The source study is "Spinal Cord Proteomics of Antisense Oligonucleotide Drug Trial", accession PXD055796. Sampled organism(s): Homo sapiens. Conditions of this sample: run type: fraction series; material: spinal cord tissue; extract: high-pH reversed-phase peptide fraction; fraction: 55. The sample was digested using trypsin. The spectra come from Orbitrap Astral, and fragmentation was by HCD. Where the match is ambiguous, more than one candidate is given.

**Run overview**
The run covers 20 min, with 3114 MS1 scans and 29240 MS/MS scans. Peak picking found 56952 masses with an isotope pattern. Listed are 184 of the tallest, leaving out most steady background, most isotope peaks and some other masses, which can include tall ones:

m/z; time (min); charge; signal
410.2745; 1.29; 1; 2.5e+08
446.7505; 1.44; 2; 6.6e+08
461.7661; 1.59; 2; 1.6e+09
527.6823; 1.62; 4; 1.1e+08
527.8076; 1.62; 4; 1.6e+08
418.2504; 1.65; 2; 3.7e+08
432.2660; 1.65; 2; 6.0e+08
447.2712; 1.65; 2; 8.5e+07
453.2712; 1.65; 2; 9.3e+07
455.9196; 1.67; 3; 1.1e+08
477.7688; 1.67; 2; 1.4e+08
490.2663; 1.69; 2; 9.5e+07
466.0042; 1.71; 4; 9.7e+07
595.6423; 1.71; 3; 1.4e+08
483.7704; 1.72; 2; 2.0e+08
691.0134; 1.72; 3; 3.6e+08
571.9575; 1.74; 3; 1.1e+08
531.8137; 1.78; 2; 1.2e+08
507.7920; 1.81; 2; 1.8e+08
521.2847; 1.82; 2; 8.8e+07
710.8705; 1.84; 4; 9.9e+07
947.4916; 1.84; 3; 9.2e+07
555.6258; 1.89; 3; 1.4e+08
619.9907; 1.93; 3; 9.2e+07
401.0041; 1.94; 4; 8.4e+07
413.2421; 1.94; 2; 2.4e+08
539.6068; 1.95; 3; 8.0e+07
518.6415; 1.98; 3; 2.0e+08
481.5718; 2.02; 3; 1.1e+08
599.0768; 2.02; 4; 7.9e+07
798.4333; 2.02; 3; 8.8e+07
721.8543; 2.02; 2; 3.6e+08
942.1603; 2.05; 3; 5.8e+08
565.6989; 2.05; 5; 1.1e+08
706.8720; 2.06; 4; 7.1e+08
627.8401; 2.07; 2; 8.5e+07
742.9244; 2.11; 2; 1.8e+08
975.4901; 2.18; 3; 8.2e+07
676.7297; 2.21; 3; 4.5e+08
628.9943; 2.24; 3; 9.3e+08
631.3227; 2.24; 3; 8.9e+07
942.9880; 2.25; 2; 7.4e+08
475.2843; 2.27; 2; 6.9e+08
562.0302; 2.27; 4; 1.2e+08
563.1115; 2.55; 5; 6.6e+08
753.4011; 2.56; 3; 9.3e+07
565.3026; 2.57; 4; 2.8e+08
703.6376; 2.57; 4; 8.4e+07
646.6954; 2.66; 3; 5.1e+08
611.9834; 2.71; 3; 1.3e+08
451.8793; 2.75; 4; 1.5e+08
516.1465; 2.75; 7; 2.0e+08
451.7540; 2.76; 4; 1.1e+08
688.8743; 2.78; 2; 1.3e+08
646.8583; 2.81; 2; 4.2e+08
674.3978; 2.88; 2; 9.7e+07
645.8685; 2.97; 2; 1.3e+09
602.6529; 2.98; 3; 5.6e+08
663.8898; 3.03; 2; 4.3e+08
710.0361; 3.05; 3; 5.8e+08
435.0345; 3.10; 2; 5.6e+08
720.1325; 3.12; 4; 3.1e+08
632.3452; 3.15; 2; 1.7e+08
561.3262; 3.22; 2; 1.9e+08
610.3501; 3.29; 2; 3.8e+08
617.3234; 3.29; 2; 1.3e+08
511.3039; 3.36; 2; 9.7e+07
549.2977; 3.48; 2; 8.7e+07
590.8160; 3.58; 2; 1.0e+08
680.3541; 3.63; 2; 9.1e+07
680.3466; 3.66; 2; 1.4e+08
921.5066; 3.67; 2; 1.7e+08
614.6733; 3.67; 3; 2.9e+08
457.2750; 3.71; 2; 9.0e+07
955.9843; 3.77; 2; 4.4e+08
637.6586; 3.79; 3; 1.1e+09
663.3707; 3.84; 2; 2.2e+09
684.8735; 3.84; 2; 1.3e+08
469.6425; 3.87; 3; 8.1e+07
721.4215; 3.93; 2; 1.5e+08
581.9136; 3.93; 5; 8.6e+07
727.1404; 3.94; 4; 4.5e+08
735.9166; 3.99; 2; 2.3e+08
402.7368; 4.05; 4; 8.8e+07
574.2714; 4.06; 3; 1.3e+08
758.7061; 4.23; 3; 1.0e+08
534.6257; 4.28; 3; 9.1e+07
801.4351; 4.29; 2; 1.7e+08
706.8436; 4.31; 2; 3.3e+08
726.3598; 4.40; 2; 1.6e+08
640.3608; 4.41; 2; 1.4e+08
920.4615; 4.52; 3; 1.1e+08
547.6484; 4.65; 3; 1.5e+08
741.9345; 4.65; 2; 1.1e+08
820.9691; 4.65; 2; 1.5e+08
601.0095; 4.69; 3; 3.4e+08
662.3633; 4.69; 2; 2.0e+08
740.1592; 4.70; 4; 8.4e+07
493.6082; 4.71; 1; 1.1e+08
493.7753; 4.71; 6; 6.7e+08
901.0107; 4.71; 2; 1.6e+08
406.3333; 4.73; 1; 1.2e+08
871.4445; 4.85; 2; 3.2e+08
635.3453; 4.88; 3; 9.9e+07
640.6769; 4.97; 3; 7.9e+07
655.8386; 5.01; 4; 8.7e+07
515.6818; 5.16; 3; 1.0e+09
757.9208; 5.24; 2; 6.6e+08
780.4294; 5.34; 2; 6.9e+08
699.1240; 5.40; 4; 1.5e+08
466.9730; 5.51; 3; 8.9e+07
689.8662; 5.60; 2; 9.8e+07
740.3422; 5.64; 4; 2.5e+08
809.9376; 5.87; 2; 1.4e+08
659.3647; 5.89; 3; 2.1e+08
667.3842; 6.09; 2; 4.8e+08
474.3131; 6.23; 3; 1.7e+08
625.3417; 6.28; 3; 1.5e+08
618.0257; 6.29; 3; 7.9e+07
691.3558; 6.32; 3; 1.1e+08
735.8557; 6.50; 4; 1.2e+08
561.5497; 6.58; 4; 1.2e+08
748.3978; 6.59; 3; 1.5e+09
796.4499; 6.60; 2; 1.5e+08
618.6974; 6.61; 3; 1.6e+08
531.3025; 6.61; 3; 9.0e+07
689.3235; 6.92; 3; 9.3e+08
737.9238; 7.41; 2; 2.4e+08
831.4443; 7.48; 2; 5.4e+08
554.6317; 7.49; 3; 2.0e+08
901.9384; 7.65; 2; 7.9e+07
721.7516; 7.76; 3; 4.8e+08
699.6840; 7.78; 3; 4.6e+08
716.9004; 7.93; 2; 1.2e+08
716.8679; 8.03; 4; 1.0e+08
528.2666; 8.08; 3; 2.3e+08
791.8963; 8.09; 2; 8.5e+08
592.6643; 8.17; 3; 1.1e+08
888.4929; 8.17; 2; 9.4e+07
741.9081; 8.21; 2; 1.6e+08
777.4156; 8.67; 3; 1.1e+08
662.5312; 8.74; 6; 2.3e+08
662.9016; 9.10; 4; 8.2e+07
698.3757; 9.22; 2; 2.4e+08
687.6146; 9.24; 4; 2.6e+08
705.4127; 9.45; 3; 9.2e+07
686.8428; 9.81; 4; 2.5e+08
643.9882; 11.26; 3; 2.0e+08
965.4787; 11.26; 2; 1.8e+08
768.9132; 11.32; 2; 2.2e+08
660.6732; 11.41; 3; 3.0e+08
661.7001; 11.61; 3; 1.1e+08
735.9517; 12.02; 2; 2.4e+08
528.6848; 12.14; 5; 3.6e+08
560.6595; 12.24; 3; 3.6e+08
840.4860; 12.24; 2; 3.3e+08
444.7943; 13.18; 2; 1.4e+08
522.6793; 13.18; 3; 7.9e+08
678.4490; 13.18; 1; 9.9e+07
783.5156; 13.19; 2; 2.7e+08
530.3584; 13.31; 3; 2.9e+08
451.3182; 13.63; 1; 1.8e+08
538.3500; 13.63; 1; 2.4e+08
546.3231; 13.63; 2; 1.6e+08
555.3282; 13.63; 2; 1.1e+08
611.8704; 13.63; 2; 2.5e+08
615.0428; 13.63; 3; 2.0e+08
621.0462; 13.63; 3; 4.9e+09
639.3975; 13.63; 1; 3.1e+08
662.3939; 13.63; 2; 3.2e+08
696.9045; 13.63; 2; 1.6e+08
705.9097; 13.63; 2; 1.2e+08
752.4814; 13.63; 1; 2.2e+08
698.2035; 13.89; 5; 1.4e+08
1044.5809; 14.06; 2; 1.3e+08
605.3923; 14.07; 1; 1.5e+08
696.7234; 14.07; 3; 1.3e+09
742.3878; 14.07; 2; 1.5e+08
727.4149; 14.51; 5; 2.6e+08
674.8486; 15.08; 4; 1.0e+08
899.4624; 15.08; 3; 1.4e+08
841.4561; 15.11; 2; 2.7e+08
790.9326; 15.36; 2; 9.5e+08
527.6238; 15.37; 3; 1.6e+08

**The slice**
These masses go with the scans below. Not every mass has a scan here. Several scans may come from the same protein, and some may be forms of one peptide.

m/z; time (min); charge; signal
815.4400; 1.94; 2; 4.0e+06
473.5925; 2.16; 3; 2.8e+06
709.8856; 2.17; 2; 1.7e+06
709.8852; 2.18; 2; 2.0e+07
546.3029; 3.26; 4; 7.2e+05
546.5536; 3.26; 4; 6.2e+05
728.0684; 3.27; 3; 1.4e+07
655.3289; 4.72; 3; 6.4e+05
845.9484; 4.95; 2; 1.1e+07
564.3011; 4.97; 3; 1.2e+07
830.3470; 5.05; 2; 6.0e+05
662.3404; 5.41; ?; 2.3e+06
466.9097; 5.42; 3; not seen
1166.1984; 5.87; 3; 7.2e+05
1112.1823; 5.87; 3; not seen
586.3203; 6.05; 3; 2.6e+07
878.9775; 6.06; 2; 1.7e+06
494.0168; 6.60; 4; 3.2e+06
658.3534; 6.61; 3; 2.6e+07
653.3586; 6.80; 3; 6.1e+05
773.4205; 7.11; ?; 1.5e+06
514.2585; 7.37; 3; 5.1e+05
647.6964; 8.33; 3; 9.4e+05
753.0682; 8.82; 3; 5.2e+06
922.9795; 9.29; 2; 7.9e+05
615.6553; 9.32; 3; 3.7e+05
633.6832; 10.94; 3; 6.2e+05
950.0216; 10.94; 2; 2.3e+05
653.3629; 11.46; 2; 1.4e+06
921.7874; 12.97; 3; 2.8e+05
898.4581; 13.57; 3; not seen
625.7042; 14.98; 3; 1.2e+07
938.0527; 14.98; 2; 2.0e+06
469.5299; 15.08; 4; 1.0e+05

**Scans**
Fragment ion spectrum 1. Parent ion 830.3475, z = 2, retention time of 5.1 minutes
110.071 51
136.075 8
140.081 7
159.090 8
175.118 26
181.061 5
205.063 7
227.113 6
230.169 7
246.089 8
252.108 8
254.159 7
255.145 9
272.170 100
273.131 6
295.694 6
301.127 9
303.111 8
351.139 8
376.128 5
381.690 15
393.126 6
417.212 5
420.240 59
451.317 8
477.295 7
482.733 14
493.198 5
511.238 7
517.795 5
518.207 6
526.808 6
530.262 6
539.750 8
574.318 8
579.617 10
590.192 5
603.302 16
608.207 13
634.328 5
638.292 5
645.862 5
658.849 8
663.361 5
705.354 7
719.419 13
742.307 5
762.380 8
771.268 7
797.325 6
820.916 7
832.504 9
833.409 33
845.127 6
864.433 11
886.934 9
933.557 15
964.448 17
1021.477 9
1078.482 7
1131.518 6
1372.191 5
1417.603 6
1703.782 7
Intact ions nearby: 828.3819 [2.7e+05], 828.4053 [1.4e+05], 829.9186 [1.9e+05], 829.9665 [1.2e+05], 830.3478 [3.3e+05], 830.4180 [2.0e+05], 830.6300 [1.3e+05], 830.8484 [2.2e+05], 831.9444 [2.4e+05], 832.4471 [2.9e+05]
Likeliest peptide: (+304.21)-DPGMGAMGGM(+15.99)GGGMGG
Certainty: possible, 55%
Not ruled out: (+304.21)-DPGMGAMGGMGGGM(+15.99)GG (possible, 40%)
Protein: 60 kDa heat shock protein, mitochondrial (HSPD1, P10809)
Marked peaks, assuming the first: 420.240 [b1]; 833.409 [b6]; 964.448 [b7]; 1021.477 [b8]; 303.111 [y4-18]; 246.089 [y3-18]; 762.380 [b5]; 574.318 [b3]; 705.354 [b4]; 1078.482 [b9]; 393.126 [internal-MGGM(+15.99)]

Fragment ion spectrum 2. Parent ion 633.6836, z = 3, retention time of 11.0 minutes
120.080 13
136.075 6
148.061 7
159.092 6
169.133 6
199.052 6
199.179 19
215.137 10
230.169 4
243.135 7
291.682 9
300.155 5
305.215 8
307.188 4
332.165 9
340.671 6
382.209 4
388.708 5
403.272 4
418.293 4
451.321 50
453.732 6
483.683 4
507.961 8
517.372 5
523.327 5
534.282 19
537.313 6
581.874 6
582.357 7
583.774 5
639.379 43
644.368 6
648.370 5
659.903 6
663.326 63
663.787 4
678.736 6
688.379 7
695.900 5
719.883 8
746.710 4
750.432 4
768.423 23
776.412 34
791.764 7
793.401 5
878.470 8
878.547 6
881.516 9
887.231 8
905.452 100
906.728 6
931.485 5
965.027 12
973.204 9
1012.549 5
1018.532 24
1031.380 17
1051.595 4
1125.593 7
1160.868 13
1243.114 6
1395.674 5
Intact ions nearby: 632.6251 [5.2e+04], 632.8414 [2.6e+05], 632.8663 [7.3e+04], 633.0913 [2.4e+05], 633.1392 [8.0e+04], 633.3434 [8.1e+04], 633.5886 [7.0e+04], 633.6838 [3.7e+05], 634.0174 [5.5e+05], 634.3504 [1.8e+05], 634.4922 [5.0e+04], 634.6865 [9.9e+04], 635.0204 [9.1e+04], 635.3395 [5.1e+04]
Likeliest peptide: (+304.21)-NDELEIIEGMK(+304.21)
Certainty: confident, 99%
Protein: 60 kDa heat shock protein, mitochondrial (HSPD1, P10809)
Marked peaks: 905.452 [b5]; 663.326 [b3]; 451.321 [y1]; 639.379 [y3]; 776.412 [b4]; 1018.532 [b6]; 768.423 [y4]; 534.282 [b2]; 215.137 [internal-EL-28]; 881.516 [y5]; 291.682 [y2^2]; 305.215 [intact tag]; 243.135 [internal-EL]; 582.357 [y2]; 300.155 [internal-IEG]

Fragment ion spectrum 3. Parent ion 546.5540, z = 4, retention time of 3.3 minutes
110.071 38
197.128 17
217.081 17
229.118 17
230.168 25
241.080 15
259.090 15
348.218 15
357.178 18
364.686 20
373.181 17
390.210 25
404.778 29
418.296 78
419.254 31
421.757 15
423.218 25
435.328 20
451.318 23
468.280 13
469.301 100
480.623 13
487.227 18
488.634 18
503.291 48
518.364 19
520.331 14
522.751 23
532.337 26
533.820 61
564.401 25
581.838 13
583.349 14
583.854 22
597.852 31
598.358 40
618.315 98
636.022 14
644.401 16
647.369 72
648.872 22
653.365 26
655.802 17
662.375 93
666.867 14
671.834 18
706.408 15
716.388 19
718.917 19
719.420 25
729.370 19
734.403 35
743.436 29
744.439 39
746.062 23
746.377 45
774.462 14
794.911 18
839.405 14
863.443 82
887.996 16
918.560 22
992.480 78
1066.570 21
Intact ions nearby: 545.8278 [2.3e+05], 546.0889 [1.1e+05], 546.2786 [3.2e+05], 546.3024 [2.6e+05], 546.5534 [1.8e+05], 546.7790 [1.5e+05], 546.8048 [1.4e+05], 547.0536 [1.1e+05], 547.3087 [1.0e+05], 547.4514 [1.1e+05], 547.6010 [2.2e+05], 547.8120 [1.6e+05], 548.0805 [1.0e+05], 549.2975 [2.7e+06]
Likeliest peptide: (+304.21)-AK(+304.21)EEQELQDIQSR selected as M+1
Certainty: confident, 99%
Protein: Isoform 4 of Neuronal membrane glycoprotein M6-b (GPM6B, Q13491-4)
Marked peaks: 469.301 [b3^2]; 618.315 [y5]; 662.375 [b6^2]; 533.820 [b4^2]; 503.291 [y4]; 746.377 [y6]; 598.358 [b5^2 13C]; 597.852 [b5^2]; 404.778 [b2^2]; 653.365 [b6-18^2]; 719.420 [b7^2 13C]; 390.210 [y3]; 364.686 [y6-18^2]; 718.917 [b7^2]; 357.178 [internal-LQD]; 373.181 [y3-17]; 887.996 [b10-18^2]

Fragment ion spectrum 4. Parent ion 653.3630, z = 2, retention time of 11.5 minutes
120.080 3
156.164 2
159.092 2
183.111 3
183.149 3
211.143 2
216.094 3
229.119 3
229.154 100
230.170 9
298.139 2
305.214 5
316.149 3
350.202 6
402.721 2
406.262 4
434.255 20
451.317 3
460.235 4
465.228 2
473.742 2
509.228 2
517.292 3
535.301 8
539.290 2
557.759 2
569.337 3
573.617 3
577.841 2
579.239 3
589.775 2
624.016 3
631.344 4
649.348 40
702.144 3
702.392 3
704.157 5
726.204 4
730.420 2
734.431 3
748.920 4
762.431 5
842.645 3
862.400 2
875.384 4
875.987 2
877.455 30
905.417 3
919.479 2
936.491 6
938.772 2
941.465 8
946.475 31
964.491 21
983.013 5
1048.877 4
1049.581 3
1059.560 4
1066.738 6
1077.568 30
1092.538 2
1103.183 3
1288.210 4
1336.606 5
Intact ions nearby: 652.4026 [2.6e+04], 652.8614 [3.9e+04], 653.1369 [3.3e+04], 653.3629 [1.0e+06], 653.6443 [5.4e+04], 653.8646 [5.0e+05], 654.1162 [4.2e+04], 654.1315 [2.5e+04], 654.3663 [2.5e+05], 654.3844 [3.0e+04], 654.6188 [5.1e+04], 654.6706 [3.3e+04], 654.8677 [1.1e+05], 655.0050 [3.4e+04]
Likeliest peptide: (+304.21)-ETNLDSLPL
Certainty: confident, 99%
Protein: Vimentin (VIM, P08670)
Marked peaks: 229.154 [y2]; 649.348 [b3]; 946.475 [b6-18]; 1077.568 [b7]; 877.455 [b5]; 964.491 [b6]; 434.255 [b1]; 535.301 [b2]; 936.491 [a6]; 762.431 [b4]; 305.214 [intact tag]; 1059.560 [b7-18]; 631.344 [b3-18]; 406.262 [a1]; 517.292 [b2-18]; 1049.581 [a7]; 734.431 [a4]; 316.149 [internal-LDS]; 229.119 [internal-LD]; 211.143 [y2-18]; 298.139 [internal-LDS-18]

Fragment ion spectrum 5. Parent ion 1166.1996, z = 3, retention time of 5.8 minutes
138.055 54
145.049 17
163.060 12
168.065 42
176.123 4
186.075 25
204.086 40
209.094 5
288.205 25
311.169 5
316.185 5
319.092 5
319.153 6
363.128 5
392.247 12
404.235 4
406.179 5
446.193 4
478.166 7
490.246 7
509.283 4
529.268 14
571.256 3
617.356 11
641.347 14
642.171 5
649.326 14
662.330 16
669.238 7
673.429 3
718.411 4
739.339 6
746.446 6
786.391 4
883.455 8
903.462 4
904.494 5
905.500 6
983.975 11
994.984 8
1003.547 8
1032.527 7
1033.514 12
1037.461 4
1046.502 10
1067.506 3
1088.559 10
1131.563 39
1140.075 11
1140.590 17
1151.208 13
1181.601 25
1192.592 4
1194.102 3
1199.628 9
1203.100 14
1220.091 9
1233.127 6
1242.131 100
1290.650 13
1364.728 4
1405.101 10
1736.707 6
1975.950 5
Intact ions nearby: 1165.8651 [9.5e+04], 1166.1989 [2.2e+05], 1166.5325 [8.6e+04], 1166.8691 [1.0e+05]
Likeliest peptide: no confident match

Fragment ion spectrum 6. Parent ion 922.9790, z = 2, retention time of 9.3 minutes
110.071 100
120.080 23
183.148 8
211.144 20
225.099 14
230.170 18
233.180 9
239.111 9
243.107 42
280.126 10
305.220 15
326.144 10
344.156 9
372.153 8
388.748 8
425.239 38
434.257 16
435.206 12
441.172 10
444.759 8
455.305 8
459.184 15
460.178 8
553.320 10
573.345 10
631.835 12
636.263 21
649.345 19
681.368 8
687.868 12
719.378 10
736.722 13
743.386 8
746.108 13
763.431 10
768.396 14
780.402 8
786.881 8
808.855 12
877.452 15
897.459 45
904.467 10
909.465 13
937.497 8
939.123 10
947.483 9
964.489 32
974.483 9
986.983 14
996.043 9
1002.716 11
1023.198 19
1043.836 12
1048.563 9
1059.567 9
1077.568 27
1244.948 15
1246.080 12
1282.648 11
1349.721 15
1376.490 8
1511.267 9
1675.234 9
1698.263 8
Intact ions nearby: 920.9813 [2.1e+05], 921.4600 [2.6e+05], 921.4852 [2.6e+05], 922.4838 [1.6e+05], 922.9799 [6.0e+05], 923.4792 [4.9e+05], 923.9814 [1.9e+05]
Compared with scan 4, the neutral mass is about 539.23 Da heavier. Shared peaks include scan 4's b1, b3, b5, b6 and b7. Shifted by that mass: scan 4's y2 to 768.396 (y7 here).
Likeliest peptide: (+304.21)-ETNLDSLPLVDTHS
Certainty: confident, 99%
Protein: Vimentin (VIM, P08670)
Marked peaks: 110.071 [immonium H]; 243.107 [y2]; 425.239 [internal-PLVD]; 964.489 [b6]; 1077.568 [b7]; 649.345 [b3]; 434.257 [b1]; 459.184 [y4]; 877.452 [b5]; 768.396 [y7]; 225.099 [y2-18]; 326.144 [y3-18]; 441.172 [y4-18]; 1059.567 [b7-18]; 344.156 [y3]

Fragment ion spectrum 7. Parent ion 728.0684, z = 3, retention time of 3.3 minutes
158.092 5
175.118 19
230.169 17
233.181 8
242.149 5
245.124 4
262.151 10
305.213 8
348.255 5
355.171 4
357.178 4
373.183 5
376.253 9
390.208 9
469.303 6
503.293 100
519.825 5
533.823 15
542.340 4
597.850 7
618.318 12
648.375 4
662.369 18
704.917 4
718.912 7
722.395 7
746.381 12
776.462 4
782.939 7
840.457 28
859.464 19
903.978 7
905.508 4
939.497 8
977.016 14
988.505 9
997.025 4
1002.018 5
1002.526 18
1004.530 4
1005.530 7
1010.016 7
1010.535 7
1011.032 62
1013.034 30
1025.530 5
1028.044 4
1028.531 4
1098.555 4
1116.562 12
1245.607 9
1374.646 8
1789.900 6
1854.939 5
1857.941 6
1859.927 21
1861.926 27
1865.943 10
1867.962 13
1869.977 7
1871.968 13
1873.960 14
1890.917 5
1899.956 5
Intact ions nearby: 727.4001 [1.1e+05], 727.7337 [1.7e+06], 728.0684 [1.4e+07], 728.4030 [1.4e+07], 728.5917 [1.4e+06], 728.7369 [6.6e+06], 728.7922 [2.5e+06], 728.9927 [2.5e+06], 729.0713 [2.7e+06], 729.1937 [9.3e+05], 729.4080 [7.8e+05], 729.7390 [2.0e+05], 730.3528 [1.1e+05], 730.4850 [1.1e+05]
Likeliest peptide: (+304.21)-AK(+304.21)EEQELQDIQSR
Certainty: confident, 99%
Protein: Isoform 4 of Neuronal membrane glycoprotein M6-b (GPM6B, Q13491-4)
Marked peaks: 503.293 [y4]; 840.457 [b9^2]; 175.118 [y1]; 859.464 [y7]; 662.369 [b6^2]; 533.823 [b4^2]; 746.381 [y6]; 1116.562 [y9]; 618.318 [y5]; 262.151 [y2]; 1245.607 [y10]; 376.253 [b1]; 988.505 [y8]; 390.208 [y3]; 305.213 [intact tag]; 1374.646 [y11]; 903.978 [y12^2]; 718.912 [b7^2]; 597.850 [b5^2]; 722.395 [p-17^3]; 782.939 [b8^2]; 469.303 [b3^2]; 1789.900 [y12-17]; 242.149 [internal-LQ]; 373.183 [y3-17]; 348.255 [a1]; 158.092 [y1-17]; 357.178 [internal-LQD]; 1098.555 [y9-18]; 1004.530 [b12^2]; 245.124 [y2-17]

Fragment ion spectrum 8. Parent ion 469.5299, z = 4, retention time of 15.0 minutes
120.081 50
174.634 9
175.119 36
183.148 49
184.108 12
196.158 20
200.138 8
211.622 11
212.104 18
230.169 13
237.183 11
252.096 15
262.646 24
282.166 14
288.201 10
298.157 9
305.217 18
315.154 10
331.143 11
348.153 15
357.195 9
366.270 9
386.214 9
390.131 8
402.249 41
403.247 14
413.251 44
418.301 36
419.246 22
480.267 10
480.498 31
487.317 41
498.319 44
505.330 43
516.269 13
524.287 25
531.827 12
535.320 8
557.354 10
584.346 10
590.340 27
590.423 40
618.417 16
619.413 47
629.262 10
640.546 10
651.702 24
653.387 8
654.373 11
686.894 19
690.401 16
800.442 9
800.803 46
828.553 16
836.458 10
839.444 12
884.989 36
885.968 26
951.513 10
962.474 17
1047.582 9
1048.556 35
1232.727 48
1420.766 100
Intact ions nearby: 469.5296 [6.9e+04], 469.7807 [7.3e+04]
Likeliest peptide: (+304.21)-ISLPLPNFSSLNLR
Certainty: confident, 99%
Protein: Vimentin (VIM, P08670)
Marked peaks: 120.081 [immonium F]; 505.330 [b2]; 487.317 [b2-18]; 402.249 [y3]; 590.423 [a3]; 175.119 [y1]; 418.301 [b1]; 524.287 [y9^2]; 305.217 [intact tag]; 618.417 [b3]; 828.553 [b5]; 288.201 [y2]; 584.346 [y5-18]; 836.458 [y7]

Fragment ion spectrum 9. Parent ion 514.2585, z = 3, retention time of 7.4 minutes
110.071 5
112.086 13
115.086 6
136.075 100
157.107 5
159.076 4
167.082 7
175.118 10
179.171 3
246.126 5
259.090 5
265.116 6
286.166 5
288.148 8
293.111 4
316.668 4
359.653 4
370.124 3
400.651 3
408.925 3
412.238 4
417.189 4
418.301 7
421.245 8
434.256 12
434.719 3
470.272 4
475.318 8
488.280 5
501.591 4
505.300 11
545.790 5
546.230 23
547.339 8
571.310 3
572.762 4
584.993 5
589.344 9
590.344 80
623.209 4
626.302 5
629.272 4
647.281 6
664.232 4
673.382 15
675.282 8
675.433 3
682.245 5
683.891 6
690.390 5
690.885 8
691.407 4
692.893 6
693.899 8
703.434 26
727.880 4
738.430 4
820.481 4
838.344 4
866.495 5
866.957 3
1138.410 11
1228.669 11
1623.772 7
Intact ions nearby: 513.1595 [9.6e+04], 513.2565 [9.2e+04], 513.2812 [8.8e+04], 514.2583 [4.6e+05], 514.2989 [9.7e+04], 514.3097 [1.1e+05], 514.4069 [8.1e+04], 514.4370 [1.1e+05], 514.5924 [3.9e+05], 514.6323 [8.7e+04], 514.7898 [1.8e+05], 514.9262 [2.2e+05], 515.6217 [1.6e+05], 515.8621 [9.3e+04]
Likeliest peptide: (+304.21)-LGDLYEEE(-18.01)MR
Certainty: unlikely, 35%
Not ruled out: (+304.21)-LGDLYEE(-18.01)EMR (unlikely, 15%); none of these (possible, 50%)
Protein: Vimentin (VIM, P08670), if the peptide is right
Marked peaks, assuming the first: 136.075 [immonium Y]; 590.344 [b3]; 703.434 [b4]; 546.230 [y4]; 112.086 [immonium R-17]; 175.118 [y1]; 475.318 [b2]; 675.282 [y5]; 288.148 [y2-18]; 418.301 [b1]; 265.116 [internal-YE-28]; 866.495 [b5]; 259.090 [internal-EE]; 157.107 [y1-18]; 293.111 [internal-YE]; 838.344 [y6]; 417.189 [y3]; 675.433 [a4]; 370.124 [internal-EEE(-18.01)]

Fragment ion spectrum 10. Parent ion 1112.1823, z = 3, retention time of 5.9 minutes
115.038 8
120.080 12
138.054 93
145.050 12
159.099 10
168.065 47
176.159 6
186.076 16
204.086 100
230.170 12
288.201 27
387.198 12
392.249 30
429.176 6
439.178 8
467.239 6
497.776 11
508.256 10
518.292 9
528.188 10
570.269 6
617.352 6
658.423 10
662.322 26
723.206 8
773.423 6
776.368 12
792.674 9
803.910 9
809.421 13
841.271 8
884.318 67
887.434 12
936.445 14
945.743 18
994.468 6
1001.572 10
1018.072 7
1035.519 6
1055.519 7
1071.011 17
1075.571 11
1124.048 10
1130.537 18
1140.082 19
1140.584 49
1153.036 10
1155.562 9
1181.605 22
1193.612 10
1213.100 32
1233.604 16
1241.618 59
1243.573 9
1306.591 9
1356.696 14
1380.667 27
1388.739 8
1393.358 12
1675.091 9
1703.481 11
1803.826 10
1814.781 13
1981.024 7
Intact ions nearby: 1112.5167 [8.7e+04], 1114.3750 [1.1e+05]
Likeliest peptide: (+304.21)-SPQTN(+1054.37)GTTGVEQIC(+57.02)VDIR selected as M+1
Certainty: probable, 90%
Protein: Isoform 4 of Neuronal membrane glycoprotein M6-b (GPM6B, Q13491-4) (or a close relative)
Marked peaks: 204.086 [HexNAc]; 138.054 [HexNAc fragment]; 1241.618 [Y1^2]; 1140.584 [Y0^2 13C]; 168.065 [HexNAc-2H2O]; 392.249 [b1]; 288.201 [y2]; 662.322 [y5]; 1140.082 [Y0^2]; 186.076 [HexNAc-H2O]; 887.434 [y16-17^2]; 508.256 [y8-17^2]; 528.188 [Hex2HexNAc]; 617.352 [b3]

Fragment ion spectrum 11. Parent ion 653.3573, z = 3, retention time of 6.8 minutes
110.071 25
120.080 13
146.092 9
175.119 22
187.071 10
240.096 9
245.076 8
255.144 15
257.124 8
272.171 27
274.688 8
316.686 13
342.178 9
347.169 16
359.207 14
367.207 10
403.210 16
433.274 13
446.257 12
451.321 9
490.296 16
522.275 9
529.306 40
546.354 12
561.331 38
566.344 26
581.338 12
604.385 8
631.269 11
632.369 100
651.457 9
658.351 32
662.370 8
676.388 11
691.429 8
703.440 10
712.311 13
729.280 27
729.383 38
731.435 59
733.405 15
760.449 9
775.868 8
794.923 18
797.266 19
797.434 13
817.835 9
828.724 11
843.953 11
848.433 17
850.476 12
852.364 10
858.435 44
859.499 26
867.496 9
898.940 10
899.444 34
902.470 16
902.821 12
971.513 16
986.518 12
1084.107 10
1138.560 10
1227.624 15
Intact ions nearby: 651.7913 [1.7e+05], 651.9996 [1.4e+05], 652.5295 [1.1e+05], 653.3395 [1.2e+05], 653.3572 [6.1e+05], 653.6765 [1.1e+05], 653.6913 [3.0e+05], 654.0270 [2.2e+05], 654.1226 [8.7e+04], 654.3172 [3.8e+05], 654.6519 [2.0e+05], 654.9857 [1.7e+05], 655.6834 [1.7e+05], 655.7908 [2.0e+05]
Likeliest peptide: (+304.21)-GQAAVQQLQ(+0.98)AEGLSPR
Certainty: confident, 98%
Protein: Carbonyl reductase [NADPH] 1 (CBR1, P16152) (or a close relative)
Marked peaks: 632.369 [b4]; 731.435 [b5]; 858.435 [y8]; 529.306 [y5]; 561.331 [b3]; 729.383 [y7]; 658.351 [y6]; 272.171 [y2]; 859.499 [b6]; 175.119 [y1]; 971.513 [y9]; 490.296 [b2]; 1227.624 [y11]; 255.144 [y2-17]; 359.207 [y3]; 187.071 [internal-EG]; 703.440 [a5]; 342.178 [y3-17]; 257.124 [internal-QQ]

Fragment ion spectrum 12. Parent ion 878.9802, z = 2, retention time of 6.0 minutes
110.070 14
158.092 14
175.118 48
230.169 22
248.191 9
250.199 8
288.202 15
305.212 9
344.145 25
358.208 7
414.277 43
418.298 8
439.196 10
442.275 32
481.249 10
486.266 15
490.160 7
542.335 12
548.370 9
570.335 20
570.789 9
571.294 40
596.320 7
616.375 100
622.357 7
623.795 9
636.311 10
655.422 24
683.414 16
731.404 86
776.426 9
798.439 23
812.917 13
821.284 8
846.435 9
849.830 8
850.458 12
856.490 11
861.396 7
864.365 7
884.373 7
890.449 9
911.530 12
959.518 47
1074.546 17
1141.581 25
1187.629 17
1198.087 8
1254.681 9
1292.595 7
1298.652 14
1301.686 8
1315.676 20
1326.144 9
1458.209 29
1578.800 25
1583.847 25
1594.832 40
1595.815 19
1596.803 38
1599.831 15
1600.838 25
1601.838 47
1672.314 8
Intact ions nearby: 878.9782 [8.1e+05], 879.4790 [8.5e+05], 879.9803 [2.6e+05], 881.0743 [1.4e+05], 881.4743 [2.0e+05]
Likeliest peptide: (+304.21)-HQLDIDDLQSIR
Certainty: confident, 99%
Protein: Carbonyl reductase [NADPH] 1 (CBR1, P16152) (or a close relative)
Marked peaks: 616.375 [y5]; 731.404 [y6]; 175.118 [y1]; 959.518 [y8]; 414.277 [a1]; 571.294 [b7^2]; 442.275 [b1]; 1141.581 [b7]; 344.145 [internal-DID]; 655.422 [a3]; 798.439 [b4]; 1315.676 [y11]; 570.335 [b2]; 1187.629 [y10]; 1074.546 [y9]; 683.414 [b3]; 486.266 [y4-17]; 288.202 [y2]; 1298.652 [y11-17]; 110.070 [immonium H]; 158.092 [y1-17]; 542.335 [a2]; 911.530 [b5]; 1254.681 [b8]; 846.435 [y7]; 305.212 [intact tag]; 358.208 [y3-17]

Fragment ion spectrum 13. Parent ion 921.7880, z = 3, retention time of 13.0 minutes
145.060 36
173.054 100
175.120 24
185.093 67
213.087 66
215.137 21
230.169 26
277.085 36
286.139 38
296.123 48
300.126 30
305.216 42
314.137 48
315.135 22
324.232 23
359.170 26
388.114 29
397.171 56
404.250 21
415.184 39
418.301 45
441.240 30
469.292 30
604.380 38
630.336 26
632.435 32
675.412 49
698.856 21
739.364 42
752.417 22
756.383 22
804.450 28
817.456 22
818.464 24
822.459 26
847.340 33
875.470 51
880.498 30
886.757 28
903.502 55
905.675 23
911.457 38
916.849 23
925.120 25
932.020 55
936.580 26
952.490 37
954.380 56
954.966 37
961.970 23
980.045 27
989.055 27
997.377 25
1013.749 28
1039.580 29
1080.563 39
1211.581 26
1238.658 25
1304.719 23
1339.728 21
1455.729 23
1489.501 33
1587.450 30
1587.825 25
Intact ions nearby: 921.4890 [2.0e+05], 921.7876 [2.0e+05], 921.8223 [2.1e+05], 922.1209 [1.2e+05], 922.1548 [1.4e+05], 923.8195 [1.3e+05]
Likeliest peptide: (+304.21)-WLAEM(+15.99)EMPDTLEDLEVVQHR selected as M+2
Certainty: possible, 40%
Not ruled out: (+304.21)-WLAEMEM(+15.99)PDTLEDLEVVQHR selected as M+2 (unlikely, 15%); none of these (possible, 45%)
Protein: Spectrin beta chain, erythrocytic (SPTB, P11277), if the peptide is right
Marked peaks, assuming the first: 675.412 [b3]; 305.216 [intact tag]; 604.380 [b2]; 880.498 [y7]; 804.450 [b4]; 1211.581 [b7]; 175.120 [y1]

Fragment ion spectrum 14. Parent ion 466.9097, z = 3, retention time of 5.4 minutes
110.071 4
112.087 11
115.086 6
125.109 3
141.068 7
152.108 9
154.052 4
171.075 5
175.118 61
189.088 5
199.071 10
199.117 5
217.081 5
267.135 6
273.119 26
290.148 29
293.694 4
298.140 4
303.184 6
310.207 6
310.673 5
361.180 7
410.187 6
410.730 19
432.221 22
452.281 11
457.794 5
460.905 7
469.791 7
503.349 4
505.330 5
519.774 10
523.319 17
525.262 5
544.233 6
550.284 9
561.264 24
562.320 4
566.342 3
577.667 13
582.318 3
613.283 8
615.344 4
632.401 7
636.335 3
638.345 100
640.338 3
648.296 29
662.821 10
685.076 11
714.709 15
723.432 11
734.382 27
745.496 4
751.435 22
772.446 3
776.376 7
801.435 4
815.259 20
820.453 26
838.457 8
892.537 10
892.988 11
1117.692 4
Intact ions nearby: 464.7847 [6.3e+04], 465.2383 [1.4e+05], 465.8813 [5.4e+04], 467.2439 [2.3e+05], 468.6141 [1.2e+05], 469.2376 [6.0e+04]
Likeliest peptide: (+304.21)-FADLSEAAN(+0.98)R
Certainty: confident, 99%
Protein: Vimentin (VIM, P08670)
Marked peaks: 638.345 [b3]; 175.118 [y1]; 648.296 [y6]; 290.148 [y2]; 820.453 [b5-18]; 273.119 [y2-17]; 561.264 [y5]; 432.221 [y4]; 751.435 [b4]; 523.319 [b2]; 112.087 [immonium R-17]; 723.432 [a4]; 452.281 [b1]; 199.071 [internal-SE-18]; 838.457 [b5]; 460.905 [p-18^3]; 361.180 [y3]; 544.233 [y5-17]; 217.081 [internal-SE]; 189.088 [internal-SE-28]

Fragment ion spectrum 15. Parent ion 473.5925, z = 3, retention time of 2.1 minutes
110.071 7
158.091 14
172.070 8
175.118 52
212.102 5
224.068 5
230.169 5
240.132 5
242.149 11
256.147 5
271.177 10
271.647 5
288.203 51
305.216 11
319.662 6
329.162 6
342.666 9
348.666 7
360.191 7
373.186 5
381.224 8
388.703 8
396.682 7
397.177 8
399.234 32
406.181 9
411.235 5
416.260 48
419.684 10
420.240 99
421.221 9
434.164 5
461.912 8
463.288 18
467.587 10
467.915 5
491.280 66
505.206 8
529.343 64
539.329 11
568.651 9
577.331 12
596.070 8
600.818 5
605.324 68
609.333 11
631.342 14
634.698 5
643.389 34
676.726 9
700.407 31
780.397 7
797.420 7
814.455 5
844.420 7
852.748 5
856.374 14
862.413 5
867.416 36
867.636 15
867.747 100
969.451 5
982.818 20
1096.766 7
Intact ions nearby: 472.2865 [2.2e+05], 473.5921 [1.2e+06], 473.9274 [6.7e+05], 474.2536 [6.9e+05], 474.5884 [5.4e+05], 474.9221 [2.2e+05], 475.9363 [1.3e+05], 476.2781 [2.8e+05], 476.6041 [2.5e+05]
Likeliest peptide: (+304.21)-DANNGNLQLR
Certainty: confident, 99%
Protein: Lupus La protein (SSB, P05455)
Marked peaks: 420.240 [b1]; 605.324 [b3]; 491.280 [b2]; 529.343 [y4]; 175.118 [y1]; 288.203 [y2]; 416.260 [y3]; 643.389 [y5]; 399.234 [y3-17]; 700.407 [y6]; 463.288 [a2]; 158.091 [y1-17]; 577.331 [a3]; 242.149 [internal-LQ]; 305.216 [intact tag]; 271.177 [y2-17]; 467.587 [p-18^3]; 172.070 [internal-NG]; 797.420 [y7-17]; 814.455 [y7]; 467.915 [p-17^3]

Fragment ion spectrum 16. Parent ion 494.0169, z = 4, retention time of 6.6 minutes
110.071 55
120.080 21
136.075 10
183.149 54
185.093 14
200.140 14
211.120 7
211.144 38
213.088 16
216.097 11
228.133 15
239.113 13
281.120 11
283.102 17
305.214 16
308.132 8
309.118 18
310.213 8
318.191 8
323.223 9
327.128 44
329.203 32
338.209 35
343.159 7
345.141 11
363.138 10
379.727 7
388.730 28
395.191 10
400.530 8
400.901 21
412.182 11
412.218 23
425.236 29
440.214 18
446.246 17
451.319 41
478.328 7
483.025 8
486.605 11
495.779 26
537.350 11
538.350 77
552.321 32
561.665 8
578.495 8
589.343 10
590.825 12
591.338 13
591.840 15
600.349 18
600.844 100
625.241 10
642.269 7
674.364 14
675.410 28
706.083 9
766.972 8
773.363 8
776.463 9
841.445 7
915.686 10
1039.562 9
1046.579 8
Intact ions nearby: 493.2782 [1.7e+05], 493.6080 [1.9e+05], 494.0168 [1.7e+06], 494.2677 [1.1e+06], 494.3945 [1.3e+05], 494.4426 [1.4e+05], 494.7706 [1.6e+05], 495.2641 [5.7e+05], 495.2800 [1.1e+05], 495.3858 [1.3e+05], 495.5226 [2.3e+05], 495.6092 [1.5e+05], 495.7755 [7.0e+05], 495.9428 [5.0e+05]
Likeliest peptide: ETNLDSLPLVDTHSK(+304.21)
Certainty: confident, 99%
Protein: Vimentin (VIM, P08670)
Marked peaks: 600.844 [y8^2]; 538.350 [y2]; 110.071 [immonium H]; 183.149 [internal-LP-28]; 327.128 [b3-18]; 451.319 [y1]; 211.144 [internal-LP]; 338.209 [y3^2]; 329.203 [y3-18^2]; 552.321 [y7^2]; 425.236 [internal-PLVD]; 675.410 [y3]; 388.730 [y4^2]; 495.779 [y6^2]; 400.901 [y8^3]; 440.214 [b4-18]; 446.246 [y5^2]; 305.214 [intact tag]; 213.088 [b2-18]; 591.840 [y8-18^2]; 228.133 [internal-NL]; 200.140 [internal-NL-28]; 239.113 [internal-TH]; 216.097 [internal-TN]; 345.141 [b3]; 776.463 [y4]; 773.363 [b7]; 310.213 [internal-PLV]; 211.120 [internal-TH-28]; 642.269 [b6-18]; 343.159 [internal-NLD]; 379.727 [y4-18^2]

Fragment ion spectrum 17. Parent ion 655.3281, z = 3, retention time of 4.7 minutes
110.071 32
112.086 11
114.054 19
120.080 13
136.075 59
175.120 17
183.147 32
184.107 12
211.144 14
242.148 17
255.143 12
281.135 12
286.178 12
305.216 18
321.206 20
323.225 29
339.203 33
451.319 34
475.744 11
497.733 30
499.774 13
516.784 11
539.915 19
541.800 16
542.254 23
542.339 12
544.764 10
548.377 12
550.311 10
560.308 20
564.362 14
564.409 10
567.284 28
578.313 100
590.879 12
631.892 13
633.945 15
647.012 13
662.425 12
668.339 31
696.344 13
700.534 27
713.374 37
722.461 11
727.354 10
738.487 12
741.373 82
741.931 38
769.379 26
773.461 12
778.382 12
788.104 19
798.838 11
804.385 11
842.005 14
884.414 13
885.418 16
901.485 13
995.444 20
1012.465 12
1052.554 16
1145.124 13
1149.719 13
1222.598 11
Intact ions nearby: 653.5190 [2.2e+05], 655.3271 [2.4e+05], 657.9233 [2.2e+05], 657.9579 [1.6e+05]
Likeliest peptide: (+304.21)-DASYPLQDTTGYTAR selected as M+1
Certainty: confident, 99%
Protein: IQ motif and SEC7 domain-containing protein 2 (IQSEC2, Q5JU85)
Marked peaks: 578.313 [b3]; 741.373 [b4]; 136.075 [immonium Y]; 713.374 [a4]; 339.203 [internal-PLQ]; 668.339 [y6]; 497.733 [y9-18^2]; 567.284 [y5]; 769.379 [y7]; 560.308 [b3-18]; 995.444 [y9-17]; 305.216 [intact tag]; 175.120 [y1]; 885.418 [y8 13C]; 884.414 [y8]; 1012.465 [y9]; 1222.598 [y11]; 112.086 [immonium R-17]; 550.311 [a3]

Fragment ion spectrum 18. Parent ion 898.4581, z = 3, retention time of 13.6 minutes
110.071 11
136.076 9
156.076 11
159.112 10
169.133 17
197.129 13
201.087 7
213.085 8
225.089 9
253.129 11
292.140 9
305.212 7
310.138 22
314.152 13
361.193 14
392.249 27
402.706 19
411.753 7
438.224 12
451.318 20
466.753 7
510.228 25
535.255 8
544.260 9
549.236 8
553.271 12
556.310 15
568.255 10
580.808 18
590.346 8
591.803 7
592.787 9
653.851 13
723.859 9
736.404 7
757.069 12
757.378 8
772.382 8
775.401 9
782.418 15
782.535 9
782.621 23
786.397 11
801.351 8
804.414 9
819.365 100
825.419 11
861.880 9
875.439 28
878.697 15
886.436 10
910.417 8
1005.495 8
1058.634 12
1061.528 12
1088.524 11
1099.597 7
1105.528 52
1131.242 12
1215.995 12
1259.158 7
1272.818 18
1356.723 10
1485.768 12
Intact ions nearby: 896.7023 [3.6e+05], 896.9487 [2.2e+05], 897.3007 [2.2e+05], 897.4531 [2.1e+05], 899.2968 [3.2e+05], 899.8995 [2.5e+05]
Likeliest peptide: (+304.21)-SPEEGAETPVYLALLPPDAEGPH
Certainty: probable, 90%
Protein: Carbonyl reductase [NADPH] 1 (CBR1, P16152)
Marked peaks: 819.365 [y8]; 1105.528 [b8]; 875.439 [b6]; 392.249 [b1]; 510.228 [y5]; 310.138 [internal-PPD]; 253.129 [y2]; 110.071 [immonium H]; 156.076 [y1]; 786.397 [b5-18]; 292.140 [y3-18]; 804.414 [b5]; 136.076 [immonium Y]; 590.346 [a3]; 801.351 [y8-18]; 305.212 [intact tag]

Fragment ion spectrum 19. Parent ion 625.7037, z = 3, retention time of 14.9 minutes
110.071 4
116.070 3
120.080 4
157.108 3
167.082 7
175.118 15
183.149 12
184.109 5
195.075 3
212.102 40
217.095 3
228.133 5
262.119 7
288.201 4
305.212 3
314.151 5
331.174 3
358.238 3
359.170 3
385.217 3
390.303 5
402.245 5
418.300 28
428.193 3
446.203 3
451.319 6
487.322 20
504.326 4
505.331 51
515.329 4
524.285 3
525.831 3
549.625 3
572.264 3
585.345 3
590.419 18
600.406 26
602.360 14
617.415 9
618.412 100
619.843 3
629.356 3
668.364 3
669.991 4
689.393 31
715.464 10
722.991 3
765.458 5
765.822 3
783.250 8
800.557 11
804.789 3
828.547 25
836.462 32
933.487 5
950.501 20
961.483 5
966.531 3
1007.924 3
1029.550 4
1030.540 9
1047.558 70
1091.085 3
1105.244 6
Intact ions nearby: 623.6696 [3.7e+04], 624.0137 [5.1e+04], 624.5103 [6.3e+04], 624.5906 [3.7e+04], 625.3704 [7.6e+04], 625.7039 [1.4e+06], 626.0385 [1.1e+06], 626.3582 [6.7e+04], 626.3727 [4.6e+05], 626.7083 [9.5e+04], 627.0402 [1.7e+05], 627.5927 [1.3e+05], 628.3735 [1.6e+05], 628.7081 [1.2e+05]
Same neutral mass as scan 8, in a different charge state and at about the same time. The peaks in common include that scan's b2, b3, b5, y1, y2, y3, y7 and y9^2.
Likeliest peptide: (+304.21)-ISLPLPNFSSLNLR
Certainty: confident, 99%
Protein: Vimentin (VIM, P08670)
Marked peaks: 618.412 [b3]; 1047.558 [y9]; 505.331 [b2]; 212.102 [internal-PN]; 836.462 [y7]; 689.393 [y6]; 418.300 [b1]; 600.406 [b3-18]; 828.547 [b5]; 487.322 [b2-18]; 950.501 [y8]; 590.419 [a3]; 175.118 [y1]; 602.360 [y5]; 800.557 [a5]; 715.464 [b4]; 1030.540 [y9-17]; 262.119 [internal-NF]; 933.487 [y8-17]; 390.303 [a1]; 184.109 [internal-PN-28]; 228.133 [internal-LN]; 402.245 [y3]; 515.329 [y4]; 120.080 [immonium F]; 288.201 [y2]; 1029.550 [y9-18]; 385.217 [y3-17]; 629.356 [y11^2]; 524.285 [y9^2]; 446.203 [internal-PNFS]; 359.170 [internal-PNF]; 305.212 [intact tag]; 157.108 [y1-18]

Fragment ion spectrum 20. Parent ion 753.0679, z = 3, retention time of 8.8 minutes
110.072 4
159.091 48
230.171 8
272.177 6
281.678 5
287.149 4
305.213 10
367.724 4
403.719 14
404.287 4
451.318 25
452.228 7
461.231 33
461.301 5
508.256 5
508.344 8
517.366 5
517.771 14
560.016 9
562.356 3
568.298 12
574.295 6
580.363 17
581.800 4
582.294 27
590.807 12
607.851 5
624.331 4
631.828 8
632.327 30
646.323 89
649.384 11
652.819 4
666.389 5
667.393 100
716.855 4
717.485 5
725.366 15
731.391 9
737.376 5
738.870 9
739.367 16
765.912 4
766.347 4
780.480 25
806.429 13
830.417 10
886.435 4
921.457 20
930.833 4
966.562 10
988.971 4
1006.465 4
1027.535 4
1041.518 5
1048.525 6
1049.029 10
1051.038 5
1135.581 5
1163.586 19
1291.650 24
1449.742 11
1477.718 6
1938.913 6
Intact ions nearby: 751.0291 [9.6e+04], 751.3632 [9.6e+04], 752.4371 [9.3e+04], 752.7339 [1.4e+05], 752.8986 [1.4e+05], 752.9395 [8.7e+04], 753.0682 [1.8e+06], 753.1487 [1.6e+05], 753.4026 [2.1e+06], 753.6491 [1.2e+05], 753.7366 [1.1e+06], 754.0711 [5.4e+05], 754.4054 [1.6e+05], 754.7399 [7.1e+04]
Likeliest peptide: (+304.21)-RETDDLEQWISEK(+304.21)
Certainty: confident, 99%
Protein: Spectrin beta chain, erythrocytic (SPTB, P11277)
Marked peaks: 667.393 [y3]; 646.323 [b8^2]; 159.091 [immonium W]; 461.231 [b5^2]; 582.294 [b7^2]; 780.480 [y4]; 451.318 [y1]; 1291.650 [b8]; 921.457 [b5]; 1163.586 [b7]; 580.363 [y2]; 739.367 [b9^2]; 517.771 [b6^2]; 403.719 [b4^2]; 806.429 [b4]; 649.384 [y3-18]; 305.213 [intact tag]; 830.417 [b11-18^2]; 966.562 [y5]; 452.228 [b5-18^2]; 1477.718 [b9]; 1135.581 [a7]; 281.678 [y2-18^2]; 562.356 [a2]

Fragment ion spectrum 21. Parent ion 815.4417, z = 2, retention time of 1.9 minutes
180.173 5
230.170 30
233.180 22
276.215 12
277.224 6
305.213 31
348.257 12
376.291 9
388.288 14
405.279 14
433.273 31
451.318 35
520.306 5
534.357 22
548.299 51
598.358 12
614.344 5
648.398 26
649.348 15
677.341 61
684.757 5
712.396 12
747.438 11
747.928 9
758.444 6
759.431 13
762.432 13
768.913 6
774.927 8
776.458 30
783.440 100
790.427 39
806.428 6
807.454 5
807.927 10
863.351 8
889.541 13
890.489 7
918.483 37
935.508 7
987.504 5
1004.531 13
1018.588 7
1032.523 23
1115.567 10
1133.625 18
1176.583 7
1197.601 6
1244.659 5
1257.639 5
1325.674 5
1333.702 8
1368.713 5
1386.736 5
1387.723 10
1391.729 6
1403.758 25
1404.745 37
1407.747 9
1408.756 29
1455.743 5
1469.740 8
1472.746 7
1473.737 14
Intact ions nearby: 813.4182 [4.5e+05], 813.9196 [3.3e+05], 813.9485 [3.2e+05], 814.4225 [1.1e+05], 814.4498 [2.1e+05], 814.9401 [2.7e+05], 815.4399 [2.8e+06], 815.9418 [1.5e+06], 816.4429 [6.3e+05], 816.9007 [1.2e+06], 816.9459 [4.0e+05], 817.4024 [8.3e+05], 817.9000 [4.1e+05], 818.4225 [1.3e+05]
Likeliest peptide: (+304.21)-QDEIQNM(+15.99)K(+304.21)
Certainty: confident, 99%
Protein: Vimentin (VIM, P08670)
Marked peaks: 783.440 [p-64^2]; 677.341 [b3]; 548.299 [b2]; 790.427 [b4]; 918.483 [b5]; 451.318 [y1]; 433.273 [b1]; 305.213 [intact tag]; 776.458 [y4-64]; 648.398 [y3-64]; 1032.523 [b6]; 534.357 [y2-64]; 649.348 [a3]; 405.279 [a1]; 889.541 [y5-64]; 762.432 [a4]; 1004.531 [a6]; 712.396 [y3]; 598.358 [y2]; 1115.567 [b7-64]; 1018.588 [y6-64]; 890.489 [a5]; 806.428 [p-18^2]; 1197.601 [y7]; 520.306 [a2]

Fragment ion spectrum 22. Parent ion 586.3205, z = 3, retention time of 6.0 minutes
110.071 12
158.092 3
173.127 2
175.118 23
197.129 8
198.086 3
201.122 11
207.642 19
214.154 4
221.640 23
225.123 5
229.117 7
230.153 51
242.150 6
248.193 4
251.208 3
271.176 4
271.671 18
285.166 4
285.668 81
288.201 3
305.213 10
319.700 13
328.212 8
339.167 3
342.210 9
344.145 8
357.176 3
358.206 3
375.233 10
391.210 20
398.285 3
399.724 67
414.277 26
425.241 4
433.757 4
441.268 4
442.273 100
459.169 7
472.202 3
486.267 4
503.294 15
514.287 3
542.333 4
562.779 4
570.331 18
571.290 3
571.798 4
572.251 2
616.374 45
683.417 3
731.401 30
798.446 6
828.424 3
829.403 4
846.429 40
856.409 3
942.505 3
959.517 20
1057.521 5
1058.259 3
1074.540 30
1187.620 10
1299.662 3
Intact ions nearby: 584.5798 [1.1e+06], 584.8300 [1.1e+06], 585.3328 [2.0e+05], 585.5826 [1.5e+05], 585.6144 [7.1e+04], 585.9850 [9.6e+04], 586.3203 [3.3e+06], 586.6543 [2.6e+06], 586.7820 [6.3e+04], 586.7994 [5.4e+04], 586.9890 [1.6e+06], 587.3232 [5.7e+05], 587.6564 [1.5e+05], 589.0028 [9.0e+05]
Same neutral mass as scan 12, at another charge and at about the same time. Recurring here: that scan's y1, y2, y5, y6, y7, y8, y9 and y10.
Likeliest peptide: (+304.21)-HQLDIDDLQSIR
Certainty: confident, 99%
Protein: Carbonyl reductase [NADPH] 1 (CBR1, P16152) (or a close relative)
Marked peaks: 442.273 [b1]; 285.668 [b2^2]; 399.724 [b4^2]; 616.374 [y5]; 846.429 [y7]; 731.401 [y6]; 1074.540 [y9]; 414.277 [a1]; 175.118 [y1]; 221.640 [b1^2]; 391.210 [b4-17^2]; 959.517 [y8]; 570.331 [b2]; 503.294 [y4]; 110.071 [immonium H]; 201.122 [internal-SI]; 375.233 [y3]; 1187.620 [y10]; 305.213 [intact tag]; 342.210 [b3^2]; 344.145 [internal-DID]; 459.169 [internal-DIDD]; 229.117 [internal-LD]; 798.446 [b4]; 242.150 [internal-QL]; 1057.521 [y9-17]; 271.176 [y2-17]; 214.154 [internal-QL-28]; 562.779 [b7-17^2]; 486.267 [y4-17]; 542.333 [a2]; 829.403 [y7-17]; 158.092 [y1-17]; 358.206 [y3-17]; 288.201 [y2]; 571.290 [b7^2]; 357.176 [internal-QLD]; 472.202 [internal-DDLQ]; 683.417 [b3]; 828.424 [y7-18]; 173.127 [internal-SI-28]

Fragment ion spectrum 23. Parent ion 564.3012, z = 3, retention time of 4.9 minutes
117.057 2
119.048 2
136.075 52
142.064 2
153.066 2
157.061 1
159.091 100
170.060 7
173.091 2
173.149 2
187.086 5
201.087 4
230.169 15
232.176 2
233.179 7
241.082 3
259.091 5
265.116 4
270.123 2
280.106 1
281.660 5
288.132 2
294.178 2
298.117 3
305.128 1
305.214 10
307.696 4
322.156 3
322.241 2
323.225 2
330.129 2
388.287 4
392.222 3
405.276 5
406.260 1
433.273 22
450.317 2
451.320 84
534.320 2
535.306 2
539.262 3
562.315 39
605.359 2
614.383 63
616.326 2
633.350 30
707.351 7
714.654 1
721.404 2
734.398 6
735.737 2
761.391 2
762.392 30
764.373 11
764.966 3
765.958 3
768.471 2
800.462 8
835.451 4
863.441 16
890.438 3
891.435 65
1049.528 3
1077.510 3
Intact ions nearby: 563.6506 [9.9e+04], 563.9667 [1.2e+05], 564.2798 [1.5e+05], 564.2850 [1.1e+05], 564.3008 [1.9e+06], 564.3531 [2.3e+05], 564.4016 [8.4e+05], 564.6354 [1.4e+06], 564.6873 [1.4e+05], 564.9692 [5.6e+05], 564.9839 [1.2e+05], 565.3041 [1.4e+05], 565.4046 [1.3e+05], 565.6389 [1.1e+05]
Likeliest peptide: (+304.21)-QEAEEWYK(+304.21)
Certainty: confident, 99%
Protein: Vimentin (VIM, P08670) (or a close relative)
Marked peaks: 159.091 [immonium W]; 451.320 [y1]; 891.435 [b5]; 614.383 [y2]; 136.075 [immonium Y]; 562.315 [b2]; 762.392 [b4]; 633.350 [b3]; 433.273 [b1]; 863.441 [a5]; 305.214 [intact tag]; 800.462 [y3]; 734.398 [a4]; 259.091 [internal-EE]; 405.276 [a1]; 307.696 [y2^2]; 201.087 [internal-EA]; 392.222 [y3-17^2]; 1049.528 [a6]; 1077.510 [b6]; 241.082 [internal-EE-18]; 605.359 [a3]; 330.129 [internal-EAE]; 534.320 [a2]; 173.091 [internal-EA-28]; 616.326 [b3-17]

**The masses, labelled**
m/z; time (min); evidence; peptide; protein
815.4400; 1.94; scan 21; (+304.21)-QDEIQNM(+15.99)K(+304.21); VIM
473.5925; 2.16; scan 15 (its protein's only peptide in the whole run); (+304.21)-DANNGNLQLR; SSB (rests on one peptide)
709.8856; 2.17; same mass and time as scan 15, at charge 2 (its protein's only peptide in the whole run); (+304.21)-DANNGNLQLR; SSB (rests on one peptide)
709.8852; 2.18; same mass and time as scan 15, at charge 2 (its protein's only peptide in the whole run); (+304.21)-DANNGNLQLR; SSB (rests on one peptide)
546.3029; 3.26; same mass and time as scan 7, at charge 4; (+304.21)-AK(+304.21)EEQELQDIQSR; GPM6B
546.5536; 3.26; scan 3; (+304.21)-AK(+304.21)EEQELQDIQSR selected as M+1; GPM6B
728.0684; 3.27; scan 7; (+304.21)-AK(+304.21)EEQELQDIQSR; GPM6B
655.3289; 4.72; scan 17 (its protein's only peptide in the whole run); (+304.21)-DASYPLQDTTGYTAR selected as M+1; IQSEC2 (rests on one peptide)
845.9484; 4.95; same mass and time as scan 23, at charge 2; (+304.21)-QEAEEWYK(+304.21); VIM (or a close relative)
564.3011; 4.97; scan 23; (+304.21)-QEAEEWYK(+304.21); VIM (or a close relative)
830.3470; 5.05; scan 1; (+304.21)-DPGMGAMGGM(+15.99)GGGMGG (site uncertain); HSPD1
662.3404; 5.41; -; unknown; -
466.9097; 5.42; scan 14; (+304.21)-FADLSEAAN(+0.98)R; VIM
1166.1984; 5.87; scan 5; unknown; -
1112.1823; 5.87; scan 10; (+304.21)-SPQTN(+1054.37)GTTGVEQIC(+57.02)VDIR selected as M+1; GPM6B (or a close relative)
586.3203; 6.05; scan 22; (+304.21)-HQLDIDDLQSIR; CBR1 (or a close relative)
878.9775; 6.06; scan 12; (+304.21)-HQLDIDDLQSIR; CBR1 (or a close relative)
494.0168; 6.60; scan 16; ETNLDSLPLVDTHSK(+304.21); VIM
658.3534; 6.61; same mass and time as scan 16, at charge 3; ETNLDSLPLVDTHSK(+304.21); VIM
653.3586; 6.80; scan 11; (+304.21)-GQAAVQQLQ(+0.98)AEGLSPR; CBR1 (or a close relative)
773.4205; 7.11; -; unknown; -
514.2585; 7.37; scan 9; (+304.21)-LGDLYEEE(-18.01)MR (only a guess); VIM, if the peptide is right
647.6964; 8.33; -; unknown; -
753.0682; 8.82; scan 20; (+304.21)-RETDDLEQWISEK(+304.21); SPTB
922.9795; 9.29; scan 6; (+304.21)-ETNLDSLPLVDTHS; VIM
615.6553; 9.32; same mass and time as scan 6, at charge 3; (+304.21)-ETNLDSLPLVDTHS; VIM
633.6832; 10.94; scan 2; (+304.21)-NDELEIIEGMK(+304.21); HSPD1
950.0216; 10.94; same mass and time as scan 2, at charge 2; (+304.21)-NDELEIIEGMK(+304.21); HSPD1
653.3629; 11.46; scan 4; (+304.21)-ETNLDSLPL; VIM
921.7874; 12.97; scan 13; (+304.21)-WLAEM(+15.99)EMPDTLEDLEVVQHR selected as M+2 (only a guess); SPTB, if the peptide is right
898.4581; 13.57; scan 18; (+304.21)-SPEEGAETPVYLALLPPDAEGPH; CBR1
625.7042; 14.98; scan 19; (+304.21)-ISLPLPNFSSLNLR; VIM
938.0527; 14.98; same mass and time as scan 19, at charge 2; (+304.21)-ISLPLPNFSSLNLR; VIM
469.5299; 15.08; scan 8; (+304.21)-ISLPLPNFSSLNLR; VIM

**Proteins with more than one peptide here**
- Scans 1 and 2: 2 peptides of 60 kDa heat shock protein, mitochondrial (HSPD1, P10809). These scans cover residues 208-218 and 555-570 of its 573 residues.
- Scans 3, 7 and 10: 2 peptides of Isoform 4 of Neuronal membrane glycoprotein M6-b (GPM6B, Q13491-4). These scans cover residues 213-230 and 307-319 of its 328 residues. 1 of the peptides could also come from a close relative.
- Scans 4, 6, 8, 14, 16, 19, 21 and 23: 7 peptides of Vimentin (VIM, P08670). These scans cover residues 285-292, 295-304, 366-373 and 411-439 of its 466 residues. 1 of the peptides could also come from a close relative. Scan 9 may belong here too.
- Scans 11, 12, 18 and 22: 3 peptides of Carbonyl reductase [NADPH] 1 (CBR1, P16152). These scans cover residues 43-58, 60-71 and 243-265 of its 277 residues. 2 of the peptides could also come from a close relative.